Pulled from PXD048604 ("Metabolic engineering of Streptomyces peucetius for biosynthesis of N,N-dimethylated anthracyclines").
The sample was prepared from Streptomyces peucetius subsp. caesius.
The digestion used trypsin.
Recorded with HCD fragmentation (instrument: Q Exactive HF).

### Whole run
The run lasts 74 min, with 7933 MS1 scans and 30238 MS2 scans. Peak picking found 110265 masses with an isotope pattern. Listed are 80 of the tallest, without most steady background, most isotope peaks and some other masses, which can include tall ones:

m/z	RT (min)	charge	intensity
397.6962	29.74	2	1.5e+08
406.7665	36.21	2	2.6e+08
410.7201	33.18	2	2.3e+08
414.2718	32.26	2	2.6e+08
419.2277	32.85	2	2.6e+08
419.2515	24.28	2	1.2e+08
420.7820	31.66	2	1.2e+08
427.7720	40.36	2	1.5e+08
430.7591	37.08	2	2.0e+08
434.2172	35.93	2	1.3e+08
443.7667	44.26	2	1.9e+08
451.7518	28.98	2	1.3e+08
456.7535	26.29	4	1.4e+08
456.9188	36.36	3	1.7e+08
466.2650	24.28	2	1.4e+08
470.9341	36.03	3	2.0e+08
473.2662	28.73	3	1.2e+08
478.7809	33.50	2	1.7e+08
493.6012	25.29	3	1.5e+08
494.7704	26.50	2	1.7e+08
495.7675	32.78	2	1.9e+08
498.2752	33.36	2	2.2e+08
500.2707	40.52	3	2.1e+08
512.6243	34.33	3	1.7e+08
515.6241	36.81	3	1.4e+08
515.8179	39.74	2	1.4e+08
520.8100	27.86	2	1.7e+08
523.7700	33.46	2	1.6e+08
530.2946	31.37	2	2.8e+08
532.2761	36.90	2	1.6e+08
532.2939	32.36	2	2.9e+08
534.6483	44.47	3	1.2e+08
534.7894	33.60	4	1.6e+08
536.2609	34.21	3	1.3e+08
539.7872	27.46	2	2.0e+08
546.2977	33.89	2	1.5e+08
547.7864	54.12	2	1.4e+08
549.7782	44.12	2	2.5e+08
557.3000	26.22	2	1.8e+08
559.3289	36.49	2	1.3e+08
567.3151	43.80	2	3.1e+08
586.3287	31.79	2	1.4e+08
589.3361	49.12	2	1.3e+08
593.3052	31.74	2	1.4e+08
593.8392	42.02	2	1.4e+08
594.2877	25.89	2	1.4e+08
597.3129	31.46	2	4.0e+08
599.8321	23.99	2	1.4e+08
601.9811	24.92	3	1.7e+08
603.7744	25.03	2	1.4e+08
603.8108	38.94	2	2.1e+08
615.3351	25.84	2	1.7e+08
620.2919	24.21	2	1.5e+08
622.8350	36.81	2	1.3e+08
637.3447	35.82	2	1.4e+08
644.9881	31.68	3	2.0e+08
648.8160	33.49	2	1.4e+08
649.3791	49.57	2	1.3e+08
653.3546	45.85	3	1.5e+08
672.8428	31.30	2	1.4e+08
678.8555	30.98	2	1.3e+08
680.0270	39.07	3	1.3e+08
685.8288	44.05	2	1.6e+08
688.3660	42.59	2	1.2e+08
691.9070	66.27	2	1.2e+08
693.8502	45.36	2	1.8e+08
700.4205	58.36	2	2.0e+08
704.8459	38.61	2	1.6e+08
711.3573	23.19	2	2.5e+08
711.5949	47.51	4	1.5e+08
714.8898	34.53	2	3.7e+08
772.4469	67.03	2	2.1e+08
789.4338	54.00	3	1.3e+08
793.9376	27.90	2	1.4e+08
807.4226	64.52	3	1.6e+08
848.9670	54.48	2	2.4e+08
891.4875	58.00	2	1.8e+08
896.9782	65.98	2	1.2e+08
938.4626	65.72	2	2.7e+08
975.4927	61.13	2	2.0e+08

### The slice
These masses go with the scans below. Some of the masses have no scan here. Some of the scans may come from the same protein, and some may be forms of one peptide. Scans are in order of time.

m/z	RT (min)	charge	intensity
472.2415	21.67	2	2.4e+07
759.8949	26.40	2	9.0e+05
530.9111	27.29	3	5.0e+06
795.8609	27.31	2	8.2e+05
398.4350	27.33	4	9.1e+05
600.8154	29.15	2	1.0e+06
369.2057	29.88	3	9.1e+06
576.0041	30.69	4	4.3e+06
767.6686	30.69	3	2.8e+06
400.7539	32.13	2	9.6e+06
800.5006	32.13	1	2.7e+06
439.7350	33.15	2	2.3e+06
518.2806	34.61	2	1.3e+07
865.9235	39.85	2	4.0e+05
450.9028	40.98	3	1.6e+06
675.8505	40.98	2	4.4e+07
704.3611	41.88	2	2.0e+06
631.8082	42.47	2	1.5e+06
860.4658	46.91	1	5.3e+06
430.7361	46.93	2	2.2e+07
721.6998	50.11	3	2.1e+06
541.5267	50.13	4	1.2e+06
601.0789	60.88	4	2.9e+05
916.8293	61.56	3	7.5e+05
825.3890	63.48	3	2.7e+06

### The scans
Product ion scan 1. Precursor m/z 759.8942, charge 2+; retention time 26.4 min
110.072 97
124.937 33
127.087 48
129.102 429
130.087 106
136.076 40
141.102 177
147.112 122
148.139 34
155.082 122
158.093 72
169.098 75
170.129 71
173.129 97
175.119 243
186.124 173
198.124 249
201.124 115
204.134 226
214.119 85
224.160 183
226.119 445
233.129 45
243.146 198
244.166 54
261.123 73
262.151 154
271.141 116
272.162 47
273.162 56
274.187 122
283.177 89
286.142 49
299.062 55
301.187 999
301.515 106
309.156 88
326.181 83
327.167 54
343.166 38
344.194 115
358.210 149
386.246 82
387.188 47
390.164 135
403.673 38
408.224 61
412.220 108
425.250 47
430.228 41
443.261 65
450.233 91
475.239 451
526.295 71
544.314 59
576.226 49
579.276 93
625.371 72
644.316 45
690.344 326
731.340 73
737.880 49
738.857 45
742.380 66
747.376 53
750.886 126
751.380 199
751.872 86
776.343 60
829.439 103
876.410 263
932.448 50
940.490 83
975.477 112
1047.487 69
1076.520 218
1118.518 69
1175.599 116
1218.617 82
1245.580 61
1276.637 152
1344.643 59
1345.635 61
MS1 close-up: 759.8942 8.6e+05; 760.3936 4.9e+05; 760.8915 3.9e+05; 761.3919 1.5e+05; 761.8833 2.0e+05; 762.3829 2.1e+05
What each peak is: 147.112 (y1), 204.134 (y2), 301.187 (y3), 430.228 (y4), 690.344 (y6), 876.410 (y8), 975.477 (y9), 1076.520 (y10), 1175.599 (y11), 1276.637 (y12), 243.146 (b2), 344.194 (b3), 443.261 (b4), 544.314 (b5), 829.439 (b8), 1218.617 (b11), 129.102 (y1-H2O), 130.087 (y1-NH3), 186.124 (y2-H2O), 283.177 (y3-H2O), 412.220 (y4-H2O), 226.119 (b2-NH3), 326.181 (b3-H2O), 327.167 (b3-NH3), 425.250 (b4-H2O), 526.295 (b5-H2O), 625.371 (b6-H2O), 750.886 (precursor-H2O^2+), 751.380 (precursor-NH3^2+), 127.087 (int PG-CO), 155.082 (int PG), 173.129 (int TV-CO), 201.124 (int TV), 233.129 (int PY-CO), 261.123 (int PY), 286.142 (int VGE), 387.188 (int TVGE), 390.164 (int EPY), 136.076 (Imm-Y)
Peptide candidates:
  [Carbamidomethyl]-GKTVTVGEPYEPGK: 0.60
  GK[Carbamidomethyl]TVTVGEPYEPGK: 0.15
  none of these: 0.25
The doubt is over which residue is modified.

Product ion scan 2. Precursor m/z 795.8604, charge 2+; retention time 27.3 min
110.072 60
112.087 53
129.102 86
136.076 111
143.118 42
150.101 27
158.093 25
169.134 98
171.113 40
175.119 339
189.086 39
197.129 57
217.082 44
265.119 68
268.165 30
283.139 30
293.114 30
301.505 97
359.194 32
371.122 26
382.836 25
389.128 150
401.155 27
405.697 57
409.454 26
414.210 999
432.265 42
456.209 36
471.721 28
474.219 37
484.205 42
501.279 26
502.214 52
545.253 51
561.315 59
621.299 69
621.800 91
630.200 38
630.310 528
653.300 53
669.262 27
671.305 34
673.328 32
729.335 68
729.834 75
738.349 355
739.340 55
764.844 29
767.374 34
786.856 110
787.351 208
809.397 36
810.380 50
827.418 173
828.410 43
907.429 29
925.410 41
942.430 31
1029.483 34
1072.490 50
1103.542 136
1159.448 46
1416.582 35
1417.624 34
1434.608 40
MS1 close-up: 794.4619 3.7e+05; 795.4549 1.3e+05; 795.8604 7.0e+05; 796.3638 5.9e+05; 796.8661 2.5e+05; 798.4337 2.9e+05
What each peak is: 175.119 (y1), 432.265 (y3), 561.315 (y4), 827.418 (y6), 414.210 (y6^2+), 942.430 (y7), 471.721 (y7^2+), 545.253 (y8^2+), 630.310 (y10^2+), 738.349 (y12^2+), 217.082 (b2), 389.128 (b4), 502.214 (b5), 1159.448 (b10), 1416.582 (b12), 158.093 (y1-NH3), 673.328 (y5-NH3), 809.397 (y6-H2O), 810.380 (y6-NH3), 405.697 (y6-NH3^2+), 925.410 (y7-NH3), 1072.490 (y8-NH3), 621.299 (y10-H2O^2+), 621.800 (y10-NH3^2+), 729.335 (y12-H2O^2+), 729.834 (y12-NH3^2+), 371.122 (b4-H2O), 484.205 (b5-H2O), 189.086 (a2), 474.219 (a5), 786.856 (precursor-H2O^2+), 787.351 (precursor-NH3^2+), 143.118 (int GI-CO), 171.113 (int GI), 110.072 (Imm-H), 112.087 (Imm-R-NH3)
Peptide candidates:
  DTDGIFDHEETRR: 0.99

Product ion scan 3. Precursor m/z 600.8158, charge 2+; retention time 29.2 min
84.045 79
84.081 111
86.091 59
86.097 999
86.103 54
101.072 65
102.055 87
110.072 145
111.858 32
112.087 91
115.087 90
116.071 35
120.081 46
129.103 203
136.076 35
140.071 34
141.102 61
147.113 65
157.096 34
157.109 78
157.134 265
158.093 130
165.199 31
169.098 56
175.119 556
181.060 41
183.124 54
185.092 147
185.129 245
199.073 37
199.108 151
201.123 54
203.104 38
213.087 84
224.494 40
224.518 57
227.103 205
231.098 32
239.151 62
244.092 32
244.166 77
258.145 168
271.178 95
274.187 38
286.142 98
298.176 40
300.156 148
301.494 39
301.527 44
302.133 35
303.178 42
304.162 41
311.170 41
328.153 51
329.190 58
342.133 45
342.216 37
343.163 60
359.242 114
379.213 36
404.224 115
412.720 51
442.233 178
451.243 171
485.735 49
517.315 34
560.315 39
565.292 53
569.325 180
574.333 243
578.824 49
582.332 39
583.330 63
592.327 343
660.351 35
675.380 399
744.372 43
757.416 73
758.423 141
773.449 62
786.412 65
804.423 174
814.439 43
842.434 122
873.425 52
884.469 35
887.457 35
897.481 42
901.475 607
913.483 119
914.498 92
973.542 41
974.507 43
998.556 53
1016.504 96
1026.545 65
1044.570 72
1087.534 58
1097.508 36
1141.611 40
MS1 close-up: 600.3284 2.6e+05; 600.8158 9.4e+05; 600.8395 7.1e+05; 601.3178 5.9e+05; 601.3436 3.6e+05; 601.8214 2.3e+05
What each peak is: 175.119 (y1), 303.178 (y2), 404.224 (y3), 517.315 (y4), 574.333 (y5), 675.380 (y6), 804.423 (y7), 901.475 (y8), 451.243 (y8^2+), 1016.504 (y9), 1087.534 (y10), 185.129 (b2), 300.156 (b3), 157.109 (y1-H2O), 158.093 (y1-NH3), 329.190 (y6-H2O^2+), 786.412 (y7-H2O), 442.233 (y8-H2O^2+), 157.134 (a2), 185.092 (int DP-CO), 199.108 (int PE-CO), 203.104 (int ET-CO), 213.087 (int DP), 227.103 (int PE), 231.098 (int ET), 328.153 (int PET), 84.045 (Imm-E-H2O), 86.097 (Imm-L/I), 101.072 (Imm-Q), 102.055 (Imm-E), 112.087 (Imm-R-NH3)
Peptide candidates:
  IADPETGLTQR: 0.99

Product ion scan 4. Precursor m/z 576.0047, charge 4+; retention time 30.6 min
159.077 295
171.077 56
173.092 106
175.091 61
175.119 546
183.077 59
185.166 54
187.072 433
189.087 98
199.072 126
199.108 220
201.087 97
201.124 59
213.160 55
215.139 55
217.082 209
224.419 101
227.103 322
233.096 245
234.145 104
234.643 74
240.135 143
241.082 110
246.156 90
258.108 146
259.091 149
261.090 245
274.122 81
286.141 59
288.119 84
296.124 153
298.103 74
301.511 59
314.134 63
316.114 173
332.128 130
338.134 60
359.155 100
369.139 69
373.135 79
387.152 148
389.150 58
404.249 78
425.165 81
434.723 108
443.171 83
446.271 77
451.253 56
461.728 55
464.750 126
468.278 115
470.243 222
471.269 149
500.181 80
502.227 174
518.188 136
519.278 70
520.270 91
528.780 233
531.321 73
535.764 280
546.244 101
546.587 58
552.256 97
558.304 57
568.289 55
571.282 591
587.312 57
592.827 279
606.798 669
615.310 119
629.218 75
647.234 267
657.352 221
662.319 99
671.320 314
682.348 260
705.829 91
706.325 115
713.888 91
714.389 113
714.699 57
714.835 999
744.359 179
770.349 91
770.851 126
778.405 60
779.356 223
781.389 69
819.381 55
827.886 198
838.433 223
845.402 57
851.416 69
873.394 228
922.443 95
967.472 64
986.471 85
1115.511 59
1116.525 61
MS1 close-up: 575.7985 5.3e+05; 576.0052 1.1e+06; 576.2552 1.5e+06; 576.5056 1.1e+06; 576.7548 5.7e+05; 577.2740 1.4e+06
What each peak is: 175.119 (y1), 468.278 (y3), 234.643 (y3^2+), 434.723 (y7^2+), 470.243 (y8^2+), 535.764 (y9^2+), 571.282 (y10^2+), 606.798 (y11^2+), 671.320 (y12^2+), 714.835 (y13^2+), 779.356 (y14^2+), 827.886 (y15^2+), 552.256 (y15^3+), 261.090 (b2), 332.128 (b3), 389.150 (b4), 518.188 (b5), 647.234 (b6), 451.253 (y3-NH3), 851.416 (y7-NH3), 922.443 (y8-NH3), 461.728 (y8-NH3^2+), 662.319 (y12-H2O^2+), 705.829 (y13-H2O^2+), 706.325 (y13-NH3^2+), 770.349 (y14-H2O^2+), 770.851 (y14-NH3^2+), 500.181 (b5-H2O), 629.218 (b6-H2O), 233.096 (a2), 159.077 (int GE-CO), 173.092 (int EA-CO), 183.077 (int EA-H2O), 187.072 (int GE), 189.087 (int ES-CO), 199.072 (int ES-H2O), 199.108 (int EP-CO), 201.087 (int EA), 217.082 (int ES), 227.103 (int EP), 241.082 (int EE-H2O), 258.108 (int EAG), 259.091 (int EE), 274.122 (int AAM), 288.119 (int SEA), 296.124 (int PES-H2O), 298.103 (int GEE-H2O), 314.134 (int PES), 316.114 (int GEE), 359.155 (int SEAA), 387.152 (int EAGE)
Peptide candidates:
  MEAGEEPESEAAMAAAEEHRR: 0.99

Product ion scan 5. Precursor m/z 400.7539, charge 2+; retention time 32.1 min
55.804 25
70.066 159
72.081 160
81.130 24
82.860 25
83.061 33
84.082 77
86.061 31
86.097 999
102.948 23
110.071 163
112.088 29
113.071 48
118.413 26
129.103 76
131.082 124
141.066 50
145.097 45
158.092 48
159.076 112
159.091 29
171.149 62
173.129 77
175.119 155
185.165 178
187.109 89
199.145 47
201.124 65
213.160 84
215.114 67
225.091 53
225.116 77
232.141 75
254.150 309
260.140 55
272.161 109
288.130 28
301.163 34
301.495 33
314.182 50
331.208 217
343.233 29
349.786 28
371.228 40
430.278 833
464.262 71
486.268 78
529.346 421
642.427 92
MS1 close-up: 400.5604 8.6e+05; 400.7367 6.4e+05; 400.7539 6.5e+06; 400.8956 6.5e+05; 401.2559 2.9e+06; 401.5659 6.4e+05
What each peak is: 175.119 (y1), 430.278 (y4), 529.346 (y5), 642.427 (y6), 159.076 (b2), 272.161 (b3), 371.228 (b4), 158.092 (y1-NH3), 141.066 (b2-H2O), 254.150 (b3-H2O), 131.082 (a2), 343.233 (a4), 185.165 (int IV-CO), 213.160 (int IV), 72.081 (Imm-V), 86.097 (Imm-L/I), 112.088 (Imm-R-NH3)
Peptide candidates:
  SAIVAALR: 0.95

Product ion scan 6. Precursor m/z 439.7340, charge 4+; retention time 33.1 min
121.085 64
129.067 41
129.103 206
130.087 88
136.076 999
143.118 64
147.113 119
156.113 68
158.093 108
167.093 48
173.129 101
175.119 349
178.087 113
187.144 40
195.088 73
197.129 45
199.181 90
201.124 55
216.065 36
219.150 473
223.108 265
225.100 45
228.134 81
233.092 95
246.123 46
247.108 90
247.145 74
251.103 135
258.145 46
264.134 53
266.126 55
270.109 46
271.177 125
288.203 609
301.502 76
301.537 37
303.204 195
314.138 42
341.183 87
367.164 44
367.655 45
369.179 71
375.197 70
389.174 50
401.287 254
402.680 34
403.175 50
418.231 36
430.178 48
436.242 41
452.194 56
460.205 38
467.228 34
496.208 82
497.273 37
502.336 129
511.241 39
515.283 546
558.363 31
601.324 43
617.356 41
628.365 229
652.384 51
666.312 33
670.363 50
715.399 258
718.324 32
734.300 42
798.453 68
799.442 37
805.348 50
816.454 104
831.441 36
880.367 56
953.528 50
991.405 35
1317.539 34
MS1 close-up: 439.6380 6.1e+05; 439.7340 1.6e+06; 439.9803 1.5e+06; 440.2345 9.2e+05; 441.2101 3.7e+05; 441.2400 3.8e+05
What each peak is: no assignments
Peptide candidates: none found

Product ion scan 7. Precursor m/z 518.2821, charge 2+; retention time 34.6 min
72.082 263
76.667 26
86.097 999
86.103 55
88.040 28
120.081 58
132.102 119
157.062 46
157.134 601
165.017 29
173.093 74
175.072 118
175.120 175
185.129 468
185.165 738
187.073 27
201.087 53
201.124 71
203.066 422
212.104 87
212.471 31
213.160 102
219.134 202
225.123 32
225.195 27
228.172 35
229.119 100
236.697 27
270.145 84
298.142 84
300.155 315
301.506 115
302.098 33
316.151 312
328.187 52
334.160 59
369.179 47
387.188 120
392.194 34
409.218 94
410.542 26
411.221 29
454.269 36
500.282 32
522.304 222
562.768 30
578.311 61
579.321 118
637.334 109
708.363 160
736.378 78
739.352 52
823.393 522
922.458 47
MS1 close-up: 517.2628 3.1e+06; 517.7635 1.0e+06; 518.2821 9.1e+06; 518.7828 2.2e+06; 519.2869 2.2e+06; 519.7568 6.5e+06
What each peak is: 175.120 (y1), 409.218 (y3), 522.304 (y4), 637.334 (y5), 708.363 (y6), 823.393 (y7), 922.458 (y8), 213.160 (b2), 328.187 (b3), 392.194 (y3-NH3), 185.165 (a2), 157.134 (int IA-CO), 185.129 (int IA), 187.073 (int DA), 201.124 (int DI-CO), 229.119 (int DI), 300.155 (int ADI), 302.098 (int DAD), 72.082 (Imm-V), 86.097 (Imm-L/I), 88.040 (Imm-D)
Peptide candidates:
  LVDADIAYR: 0.90

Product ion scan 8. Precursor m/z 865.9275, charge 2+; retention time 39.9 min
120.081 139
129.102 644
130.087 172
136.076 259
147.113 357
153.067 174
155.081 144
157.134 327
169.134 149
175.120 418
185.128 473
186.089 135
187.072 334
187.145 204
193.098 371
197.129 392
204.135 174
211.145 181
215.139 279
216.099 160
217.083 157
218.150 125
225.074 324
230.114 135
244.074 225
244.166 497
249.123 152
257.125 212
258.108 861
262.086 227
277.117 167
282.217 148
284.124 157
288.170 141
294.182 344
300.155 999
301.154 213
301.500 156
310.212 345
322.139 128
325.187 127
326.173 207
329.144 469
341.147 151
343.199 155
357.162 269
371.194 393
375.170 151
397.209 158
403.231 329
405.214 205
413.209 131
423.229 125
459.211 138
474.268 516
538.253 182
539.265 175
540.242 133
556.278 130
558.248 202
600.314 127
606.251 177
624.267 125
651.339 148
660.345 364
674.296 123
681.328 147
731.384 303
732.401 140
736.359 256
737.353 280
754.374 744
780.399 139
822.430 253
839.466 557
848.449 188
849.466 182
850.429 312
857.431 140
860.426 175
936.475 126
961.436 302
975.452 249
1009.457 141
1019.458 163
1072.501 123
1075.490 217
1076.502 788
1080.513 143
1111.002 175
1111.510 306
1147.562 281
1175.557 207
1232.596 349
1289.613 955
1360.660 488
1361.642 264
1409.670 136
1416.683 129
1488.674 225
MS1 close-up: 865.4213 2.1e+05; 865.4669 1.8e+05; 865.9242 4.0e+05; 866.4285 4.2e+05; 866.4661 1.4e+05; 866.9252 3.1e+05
What each peak is: 147.113 (y1), 218.150 (y2), 403.231 (y4), 474.268 (y5), 660.345 (y6), 731.384 (y7), 860.426 (y8), 975.452 (y9), 1076.502 (y10), 1232.596 (y12), 1289.613 (y13), 1360.660 (y14), 185.128 (b2), 300.155 (b3), 371.194 (b4), 556.278 (b7), 129.102 (y1-H2O), 130.087 (y1-NH3), 157.134 (a2), 343.199 (a4), 186.089 (int AGG), 257.125 (int ANA), 258.108 (int ADA), 329.144 (int ADAA)
Peptide candidates:
  IADAAGGVTDEAWANAAK: 0.99

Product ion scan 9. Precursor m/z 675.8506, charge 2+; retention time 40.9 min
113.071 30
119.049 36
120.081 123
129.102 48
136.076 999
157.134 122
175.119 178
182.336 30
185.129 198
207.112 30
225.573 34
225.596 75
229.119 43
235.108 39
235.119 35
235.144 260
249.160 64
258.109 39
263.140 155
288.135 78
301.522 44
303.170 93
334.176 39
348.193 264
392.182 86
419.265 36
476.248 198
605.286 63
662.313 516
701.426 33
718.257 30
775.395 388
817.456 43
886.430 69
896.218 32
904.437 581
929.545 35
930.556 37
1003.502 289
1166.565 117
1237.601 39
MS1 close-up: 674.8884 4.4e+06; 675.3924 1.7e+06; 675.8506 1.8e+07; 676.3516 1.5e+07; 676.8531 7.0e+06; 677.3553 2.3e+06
What each peak is: 175.119 (y1), 476.248 (y4), 605.286 (y5), 662.313 (y6), 775.395 (y7), 904.437 (y8), 1003.502 (y9), 1166.565 (y10), 1237.601 (y11), 185.129 (b2), 348.193 (b3), 886.430 (y8-H2O), 157.134 (a2), 207.112 (int AY-CO), 229.119 (int VE), 235.108 (int AY), 235.144 (int YV-CO), 258.109 (int GEA), 263.140 (int YV), 334.176 (int AYV), 392.182 (int YVE), 136.076 (Imm-Y)
Peptide candidates:
  LAYVEIGEATER: 0.99

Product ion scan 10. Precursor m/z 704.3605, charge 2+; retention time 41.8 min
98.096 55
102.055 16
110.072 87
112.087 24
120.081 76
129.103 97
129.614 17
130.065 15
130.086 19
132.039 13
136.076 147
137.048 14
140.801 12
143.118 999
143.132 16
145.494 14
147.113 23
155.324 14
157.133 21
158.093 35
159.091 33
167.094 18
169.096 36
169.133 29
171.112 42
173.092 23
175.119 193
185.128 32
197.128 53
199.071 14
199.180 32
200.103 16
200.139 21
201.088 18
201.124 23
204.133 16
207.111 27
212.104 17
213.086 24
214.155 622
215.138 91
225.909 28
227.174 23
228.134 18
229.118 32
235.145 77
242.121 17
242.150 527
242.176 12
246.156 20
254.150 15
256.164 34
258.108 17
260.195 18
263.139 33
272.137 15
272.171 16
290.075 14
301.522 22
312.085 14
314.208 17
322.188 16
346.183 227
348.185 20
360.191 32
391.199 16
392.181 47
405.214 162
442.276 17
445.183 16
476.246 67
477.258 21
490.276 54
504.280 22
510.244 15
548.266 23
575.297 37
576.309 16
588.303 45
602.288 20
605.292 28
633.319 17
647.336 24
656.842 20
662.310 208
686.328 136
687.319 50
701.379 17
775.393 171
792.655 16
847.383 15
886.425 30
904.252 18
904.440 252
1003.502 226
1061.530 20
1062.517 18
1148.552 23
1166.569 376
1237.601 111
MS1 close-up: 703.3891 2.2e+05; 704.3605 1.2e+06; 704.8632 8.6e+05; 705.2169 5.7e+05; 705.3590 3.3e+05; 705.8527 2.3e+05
Against scan 9, this peptide measures about 57.02 Da heavier. Shared peaks include scan 9's y1, y4, y5, y6, y7, y8, y10 and y11. Moved by the same mass: that scan's b2 to 242.150, b3 to 405.214.
What each peak is: 175.119 (y1), 476.246 (y4), 605.292 (y5), 662.310 (y6), 775.393 (y7), 904.440 (y8), 1166.569 (y10), 1237.601 (y11), 171.112 (b1), 242.150 (b2), 405.214 (b3), 504.280 (b4), 633.319 (b5), 1003.502 (b9), 158.093 (y1-NH3), 886.425 (y8-H2O), 1148.552 (y10-H2O), 143.118 (a1), 214.155 (a2), 173.092 (int AT), 201.088 (int EA), 201.124 (int VE-CO), 229.118 (int VE), 235.145 (int YV-CO), 258.108 (int GEA), 263.139 (int YV), 392.181 (int YVE), 102.055 (Imm-E), 112.087 (Imm-R-NH3), 136.076 (Imm-Y)
Peptide candidates:
  [Carbamidomethyl]-LAYVEIGEATER: 0.80
  none of these: 0.20

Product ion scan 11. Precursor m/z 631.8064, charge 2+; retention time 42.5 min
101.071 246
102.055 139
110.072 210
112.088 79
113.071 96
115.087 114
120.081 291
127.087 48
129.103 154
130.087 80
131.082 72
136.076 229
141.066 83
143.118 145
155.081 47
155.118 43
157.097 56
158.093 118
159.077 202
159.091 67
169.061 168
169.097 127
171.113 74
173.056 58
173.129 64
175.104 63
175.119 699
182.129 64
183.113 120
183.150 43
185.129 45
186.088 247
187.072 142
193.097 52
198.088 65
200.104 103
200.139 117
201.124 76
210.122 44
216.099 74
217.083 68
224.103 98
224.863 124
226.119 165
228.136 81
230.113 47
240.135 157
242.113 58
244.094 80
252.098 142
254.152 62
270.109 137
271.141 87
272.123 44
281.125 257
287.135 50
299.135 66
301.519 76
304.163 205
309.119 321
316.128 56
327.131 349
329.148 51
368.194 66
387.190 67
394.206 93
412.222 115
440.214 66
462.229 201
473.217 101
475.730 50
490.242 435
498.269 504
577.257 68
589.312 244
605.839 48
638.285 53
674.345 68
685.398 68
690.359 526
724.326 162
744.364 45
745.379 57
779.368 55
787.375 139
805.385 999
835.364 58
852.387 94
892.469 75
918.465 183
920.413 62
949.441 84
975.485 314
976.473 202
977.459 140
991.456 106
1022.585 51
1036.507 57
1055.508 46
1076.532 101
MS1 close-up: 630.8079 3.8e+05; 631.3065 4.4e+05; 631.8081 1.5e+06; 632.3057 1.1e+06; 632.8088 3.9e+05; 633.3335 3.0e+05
What each peak is: 175.119 (y1), 304.163 (y2), 490.242 (y3), 589.312 (y4), 690.359 (y5), 805.385 (y6), 918.465 (y7), 975.485 (y8), 1076.532 (y9), 187.072 (b2), 158.093 (y1-NH3), 287.135 (y2-NH3), 473.217 (y3-NH3), 787.375 (y6-H2O), 169.061 (b2-H2O), 270.109 (b3-H2O), 327.131 (b4-H2O), 440.214 (b5-H2O), 102.055 (a1), 159.077 (a2), 198.088 (int GTG-H2O), 216.099 (int GTG), 387.190 (int TGLD), 112.088 (Imm-R-NH3), 159.091 (Imm-W)
Peptide candidates:
  EGTGLDTVWER: 0.99

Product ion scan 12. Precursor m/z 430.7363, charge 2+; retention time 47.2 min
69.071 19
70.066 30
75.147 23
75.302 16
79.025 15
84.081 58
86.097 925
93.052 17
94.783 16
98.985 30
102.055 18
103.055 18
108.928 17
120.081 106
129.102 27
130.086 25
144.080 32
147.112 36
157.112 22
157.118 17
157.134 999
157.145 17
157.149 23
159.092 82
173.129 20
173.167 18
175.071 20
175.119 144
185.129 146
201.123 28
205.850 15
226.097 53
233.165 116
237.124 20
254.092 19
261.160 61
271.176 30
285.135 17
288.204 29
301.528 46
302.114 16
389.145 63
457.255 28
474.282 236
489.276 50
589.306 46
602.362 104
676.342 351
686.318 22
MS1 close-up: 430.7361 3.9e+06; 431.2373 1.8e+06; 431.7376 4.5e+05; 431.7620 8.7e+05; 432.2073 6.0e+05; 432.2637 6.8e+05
What each peak is: 175.119 (y1), 288.204 (y2), 474.282 (y3), 589.306 (y4), 676.342 (y5), 185.129 (b2), 271.176 (y2-NH3), 457.255 (y3-NH3), 157.134 (a2), 173.129 (int IS-CO), 201.123 (int IS), 302.114 (int DW), 389.145 (int SDW), 86.097 (Imm-L/I), 159.092 (Imm-W)
Peptide candidates:
  AISDWLR: 0.99

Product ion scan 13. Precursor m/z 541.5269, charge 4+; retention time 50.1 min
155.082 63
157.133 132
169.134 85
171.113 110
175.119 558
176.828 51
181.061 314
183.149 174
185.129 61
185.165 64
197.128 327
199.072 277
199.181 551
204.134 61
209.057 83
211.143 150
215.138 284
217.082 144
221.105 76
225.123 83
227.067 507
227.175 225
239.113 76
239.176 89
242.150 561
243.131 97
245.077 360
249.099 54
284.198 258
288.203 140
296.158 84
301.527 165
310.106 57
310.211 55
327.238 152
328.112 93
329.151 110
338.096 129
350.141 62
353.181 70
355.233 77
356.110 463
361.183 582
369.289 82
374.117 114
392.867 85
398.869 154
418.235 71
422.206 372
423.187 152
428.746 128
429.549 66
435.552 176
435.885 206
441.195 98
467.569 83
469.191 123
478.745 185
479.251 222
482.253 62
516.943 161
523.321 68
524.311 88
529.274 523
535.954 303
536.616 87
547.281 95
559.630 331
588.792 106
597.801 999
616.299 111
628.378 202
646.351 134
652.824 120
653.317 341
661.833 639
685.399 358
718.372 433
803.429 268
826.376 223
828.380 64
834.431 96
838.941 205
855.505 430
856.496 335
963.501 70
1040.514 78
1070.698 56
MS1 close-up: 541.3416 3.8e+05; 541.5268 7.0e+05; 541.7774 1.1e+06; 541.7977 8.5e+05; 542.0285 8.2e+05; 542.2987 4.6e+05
What each peak is: 175.119 (y1), 361.183 (y3), 422.206 (y7^2+), 478.745 (y8^2+), 529.274 (y9^2+), 353.181 (y9^3+), 597.801 (y10^2+), 398.869 (y10^3+), 661.833 (y11^2+), 718.372 (y12^2+), 479.251 (y12^3+), 516.943 (y13^3+), 803.429 (y14^2+), 535.954 (y14^3+), 838.941 (y15^2+), 559.630 (y15^3+), 245.077 (b2), 374.117 (b3), 826.376 (y7-NH3), 1040.514 (y9-NH3), 588.792 (y10-H2O^2+), 652.824 (y11-H2O^2+), 653.317 (y11-NH3^2+), 227.067 (b2-H2O), 356.110 (b3-H2O), 469.191 (b4-H2O), 217.082 (a2), 157.133 (int LA-CO), 171.113 (int GL), 183.149 (int IP-CO), 185.129 (int LA), 197.128 (int TI-H2O), 199.181 (int LL-CO), 211.143 (int IP), 215.138 (int TI), 221.105 (int HT-H2O), 225.123 (int EL-H2O), 227.175 (int LL), 239.113 (int HT), 242.150 (int LQ), 243.131 (int EL), 284.198 (int GLL), 355.233 (int LLQ)
Peptide candidates:
  EDELAGLLQHTIPNRDGER: 0.99

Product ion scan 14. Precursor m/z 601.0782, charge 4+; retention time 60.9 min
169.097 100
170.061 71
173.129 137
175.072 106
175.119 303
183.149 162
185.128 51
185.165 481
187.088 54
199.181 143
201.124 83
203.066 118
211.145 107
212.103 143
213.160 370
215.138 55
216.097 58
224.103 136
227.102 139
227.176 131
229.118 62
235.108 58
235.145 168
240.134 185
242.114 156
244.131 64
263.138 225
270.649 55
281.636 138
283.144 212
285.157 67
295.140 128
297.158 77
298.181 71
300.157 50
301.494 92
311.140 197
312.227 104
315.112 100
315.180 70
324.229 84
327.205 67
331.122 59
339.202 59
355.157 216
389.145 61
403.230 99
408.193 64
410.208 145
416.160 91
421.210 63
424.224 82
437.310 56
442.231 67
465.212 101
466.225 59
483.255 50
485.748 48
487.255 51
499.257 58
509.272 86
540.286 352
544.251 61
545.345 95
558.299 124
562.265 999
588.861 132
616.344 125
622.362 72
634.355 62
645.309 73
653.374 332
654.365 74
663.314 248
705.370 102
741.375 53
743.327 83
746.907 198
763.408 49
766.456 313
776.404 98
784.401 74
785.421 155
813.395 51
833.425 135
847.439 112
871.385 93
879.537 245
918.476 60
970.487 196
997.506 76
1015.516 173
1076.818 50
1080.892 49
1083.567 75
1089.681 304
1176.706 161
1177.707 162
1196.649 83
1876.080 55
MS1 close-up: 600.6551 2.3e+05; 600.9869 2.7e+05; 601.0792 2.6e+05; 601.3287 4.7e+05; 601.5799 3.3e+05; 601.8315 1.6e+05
What each peak is: 175.119 (y1), 403.230 (y3), 540.286 (y4), 270.649 (y4^2+), 653.374 (y5), 766.456 (y6), 879.537 (y7), 1089.681 (y9), 545.345 (y9^2+), 1176.706 (y10), 588.861 (y10^2+), 203.066 (b2), 389.145 (b3), 743.327 (b6), 871.385 (b7), 175.072 (a2), 224.103 (int PGS-H2O), 242.114 (int PGS), 324.229 (int PIL), 437.310 (int PILL), 442.231 (int PGSIS), 483.255 (int KPEQ), 1177.707 (y10 isotope)
Peptide candidates:
  SDWKPEQPGSISPILLLHLDR: 0.99

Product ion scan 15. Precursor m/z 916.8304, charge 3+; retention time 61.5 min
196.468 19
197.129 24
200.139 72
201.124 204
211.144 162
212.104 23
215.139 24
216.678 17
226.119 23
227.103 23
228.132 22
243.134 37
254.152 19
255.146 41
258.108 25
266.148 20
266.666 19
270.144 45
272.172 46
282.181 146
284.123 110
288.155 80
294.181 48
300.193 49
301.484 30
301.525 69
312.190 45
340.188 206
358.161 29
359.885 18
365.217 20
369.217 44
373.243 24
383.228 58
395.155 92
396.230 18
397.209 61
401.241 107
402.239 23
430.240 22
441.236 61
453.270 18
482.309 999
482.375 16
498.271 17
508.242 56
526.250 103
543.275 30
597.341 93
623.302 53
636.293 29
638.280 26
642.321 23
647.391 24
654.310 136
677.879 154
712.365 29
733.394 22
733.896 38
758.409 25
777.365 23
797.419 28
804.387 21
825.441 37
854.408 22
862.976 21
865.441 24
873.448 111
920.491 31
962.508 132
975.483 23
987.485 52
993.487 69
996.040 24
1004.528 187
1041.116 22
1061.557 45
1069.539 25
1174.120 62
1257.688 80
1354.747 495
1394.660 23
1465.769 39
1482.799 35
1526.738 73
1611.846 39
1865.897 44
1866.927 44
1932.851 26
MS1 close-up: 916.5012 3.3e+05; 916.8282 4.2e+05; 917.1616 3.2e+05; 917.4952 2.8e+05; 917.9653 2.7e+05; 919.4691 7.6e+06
What each peak is: 272.172 (y2), 482.309 (y4), 597.341 (y5), 712.365 (y6), 825.441 (y7), 962.508 (y8), 1257.688 (y11), 1354.747 (y12), 677.879 (y12^2+), 1482.799 (y13), 1611.846 (y14), 862.976 (y15^2+), 920.491 (y16^2+), 1004.528 (y18^2+), 1174.120 (y21^2+), 201.124 (b2), 300.193 (b3), 401.241 (b4), 255.146 (y2-NH3), 1465.769 (y13-NH3), 733.394 (y13-NH3^2+), 797.419 (y14-H2O^2+), 282.181 (b3-H2O), 383.228 (b4-H2O), 373.243 (a4), 197.129 (int PV), 211.144 (int PI), 215.139 (int IE-CO), 226.119 (int QP), 227.103 (int EP), 243.134 (int IE), 258.108 (int EQ), 270.144 (int SVT-H2O), 284.123 (int PAD), 288.155 (int SVT), 294.181 (int PPV), 312.190 (int TPI), 340.188 (int PIE), 358.161 (int DLE), 397.209 (int PADL), 441.236 (int TPIE), 526.250 (int PADLE), 623.302 (int PIEPAD), 654.310 (int PADLEQ), 733.896 (y13-NH3^2+ isotope)
Peptide candidates:
  LSVTPIEPADLEQPPVVHLDDPLPR as its M+1 isotope: 0.99

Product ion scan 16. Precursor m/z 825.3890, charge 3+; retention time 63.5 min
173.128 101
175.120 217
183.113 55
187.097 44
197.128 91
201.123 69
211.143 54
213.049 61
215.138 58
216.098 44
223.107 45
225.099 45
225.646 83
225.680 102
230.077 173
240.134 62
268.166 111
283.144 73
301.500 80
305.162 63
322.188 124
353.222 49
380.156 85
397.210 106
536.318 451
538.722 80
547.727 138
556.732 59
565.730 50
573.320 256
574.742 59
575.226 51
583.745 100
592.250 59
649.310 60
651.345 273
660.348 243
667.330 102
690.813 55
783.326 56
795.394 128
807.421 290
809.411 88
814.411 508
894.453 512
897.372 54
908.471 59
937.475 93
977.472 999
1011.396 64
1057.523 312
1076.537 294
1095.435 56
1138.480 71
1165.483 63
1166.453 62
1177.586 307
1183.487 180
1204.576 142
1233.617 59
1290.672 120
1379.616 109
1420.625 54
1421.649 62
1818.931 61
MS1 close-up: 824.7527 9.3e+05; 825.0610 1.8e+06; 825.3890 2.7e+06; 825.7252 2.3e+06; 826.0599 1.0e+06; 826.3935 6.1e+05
What each peak is: 175.120 (y1), 322.188 (y2), 536.318 (y4), 651.345 (y5), 814.411 (y6), 977.472 (y7), 1076.537 (y8), 1177.586 (y9), 1290.672 (y10), 230.077 (b2), 783.326 (b7), 897.372 (b8), 556.732 (b10^2+), 1183.487 (b11), 592.250 (b11^2+), 305.162 (y2-NH3), 213.049 (b2-NH3), 1095.435 (b10-NH3), 547.727 (b10-H2O^2+), 1165.483 (b11-H2O), 583.745 (b11-NH3^2+), 1379.616 (b13-H2O), 173.128 (int SL-CO), 183.113 (int SL-H2O), 197.128 (int LT-H2O), 201.123 (int SL), 215.138 (int LT), 216.098 (int NT)
Peptide candidates:
  DNTDSLHNNTALTVYYDTIFR as its M+1 isotope: 0.90

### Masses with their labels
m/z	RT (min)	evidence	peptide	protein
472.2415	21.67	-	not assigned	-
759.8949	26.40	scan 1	[Carbamidomethyl]-GKTVTVGEPYEPGK (uncertain)	-
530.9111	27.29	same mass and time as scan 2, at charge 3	DTDGIFDHEETRR	-
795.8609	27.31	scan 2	DTDGIFDHEETRR	-
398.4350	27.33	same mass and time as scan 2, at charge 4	DTDGIFDHEETRR	-
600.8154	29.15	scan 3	IADPETGLTQR	Glycosyltransferase (A0ABY6IFG9)
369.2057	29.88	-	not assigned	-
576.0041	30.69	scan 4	MEAGEEPESEAAMAAAEEHRR	-
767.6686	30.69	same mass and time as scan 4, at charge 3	MEAGEEPESEAAMAAAEEHRR	-
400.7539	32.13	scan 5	SAIVAALR	-
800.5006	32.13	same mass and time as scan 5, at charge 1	SAIVAALR	-
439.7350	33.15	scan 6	not assigned	-
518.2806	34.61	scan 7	LVDADIAYR	-
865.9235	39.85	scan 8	IADAAGGVTDEAWANAAK	-
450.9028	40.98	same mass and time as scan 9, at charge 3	LAYVEIGEATER	-
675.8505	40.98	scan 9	LAYVEIGEATER	-
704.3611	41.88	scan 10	[Carbamidomethyl]-LAYVEIGEATER (uncertain)	-
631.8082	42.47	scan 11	EGTGLDTVWER	-
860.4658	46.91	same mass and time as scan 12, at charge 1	AISDWLR	-
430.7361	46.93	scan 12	AISDWLR	-
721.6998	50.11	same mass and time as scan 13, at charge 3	EDELAGLLQHTIPNRDGER	-
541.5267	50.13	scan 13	EDELAGLLQHTIPNRDGER	-
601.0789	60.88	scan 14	SDWKPEQPGSISPILLLHLDR	-
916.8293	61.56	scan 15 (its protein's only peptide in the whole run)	LSVTPIEPADLEQPPVVHLDDPLPR as its M+1 isotope	Betaine/proline/choline family ABC transporter ATP-binding protein (A0ABY6I9A9) (rests on one peptide)
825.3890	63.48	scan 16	DNTDSLHNNTALTVYYDTIFR as its M+1 isotope	-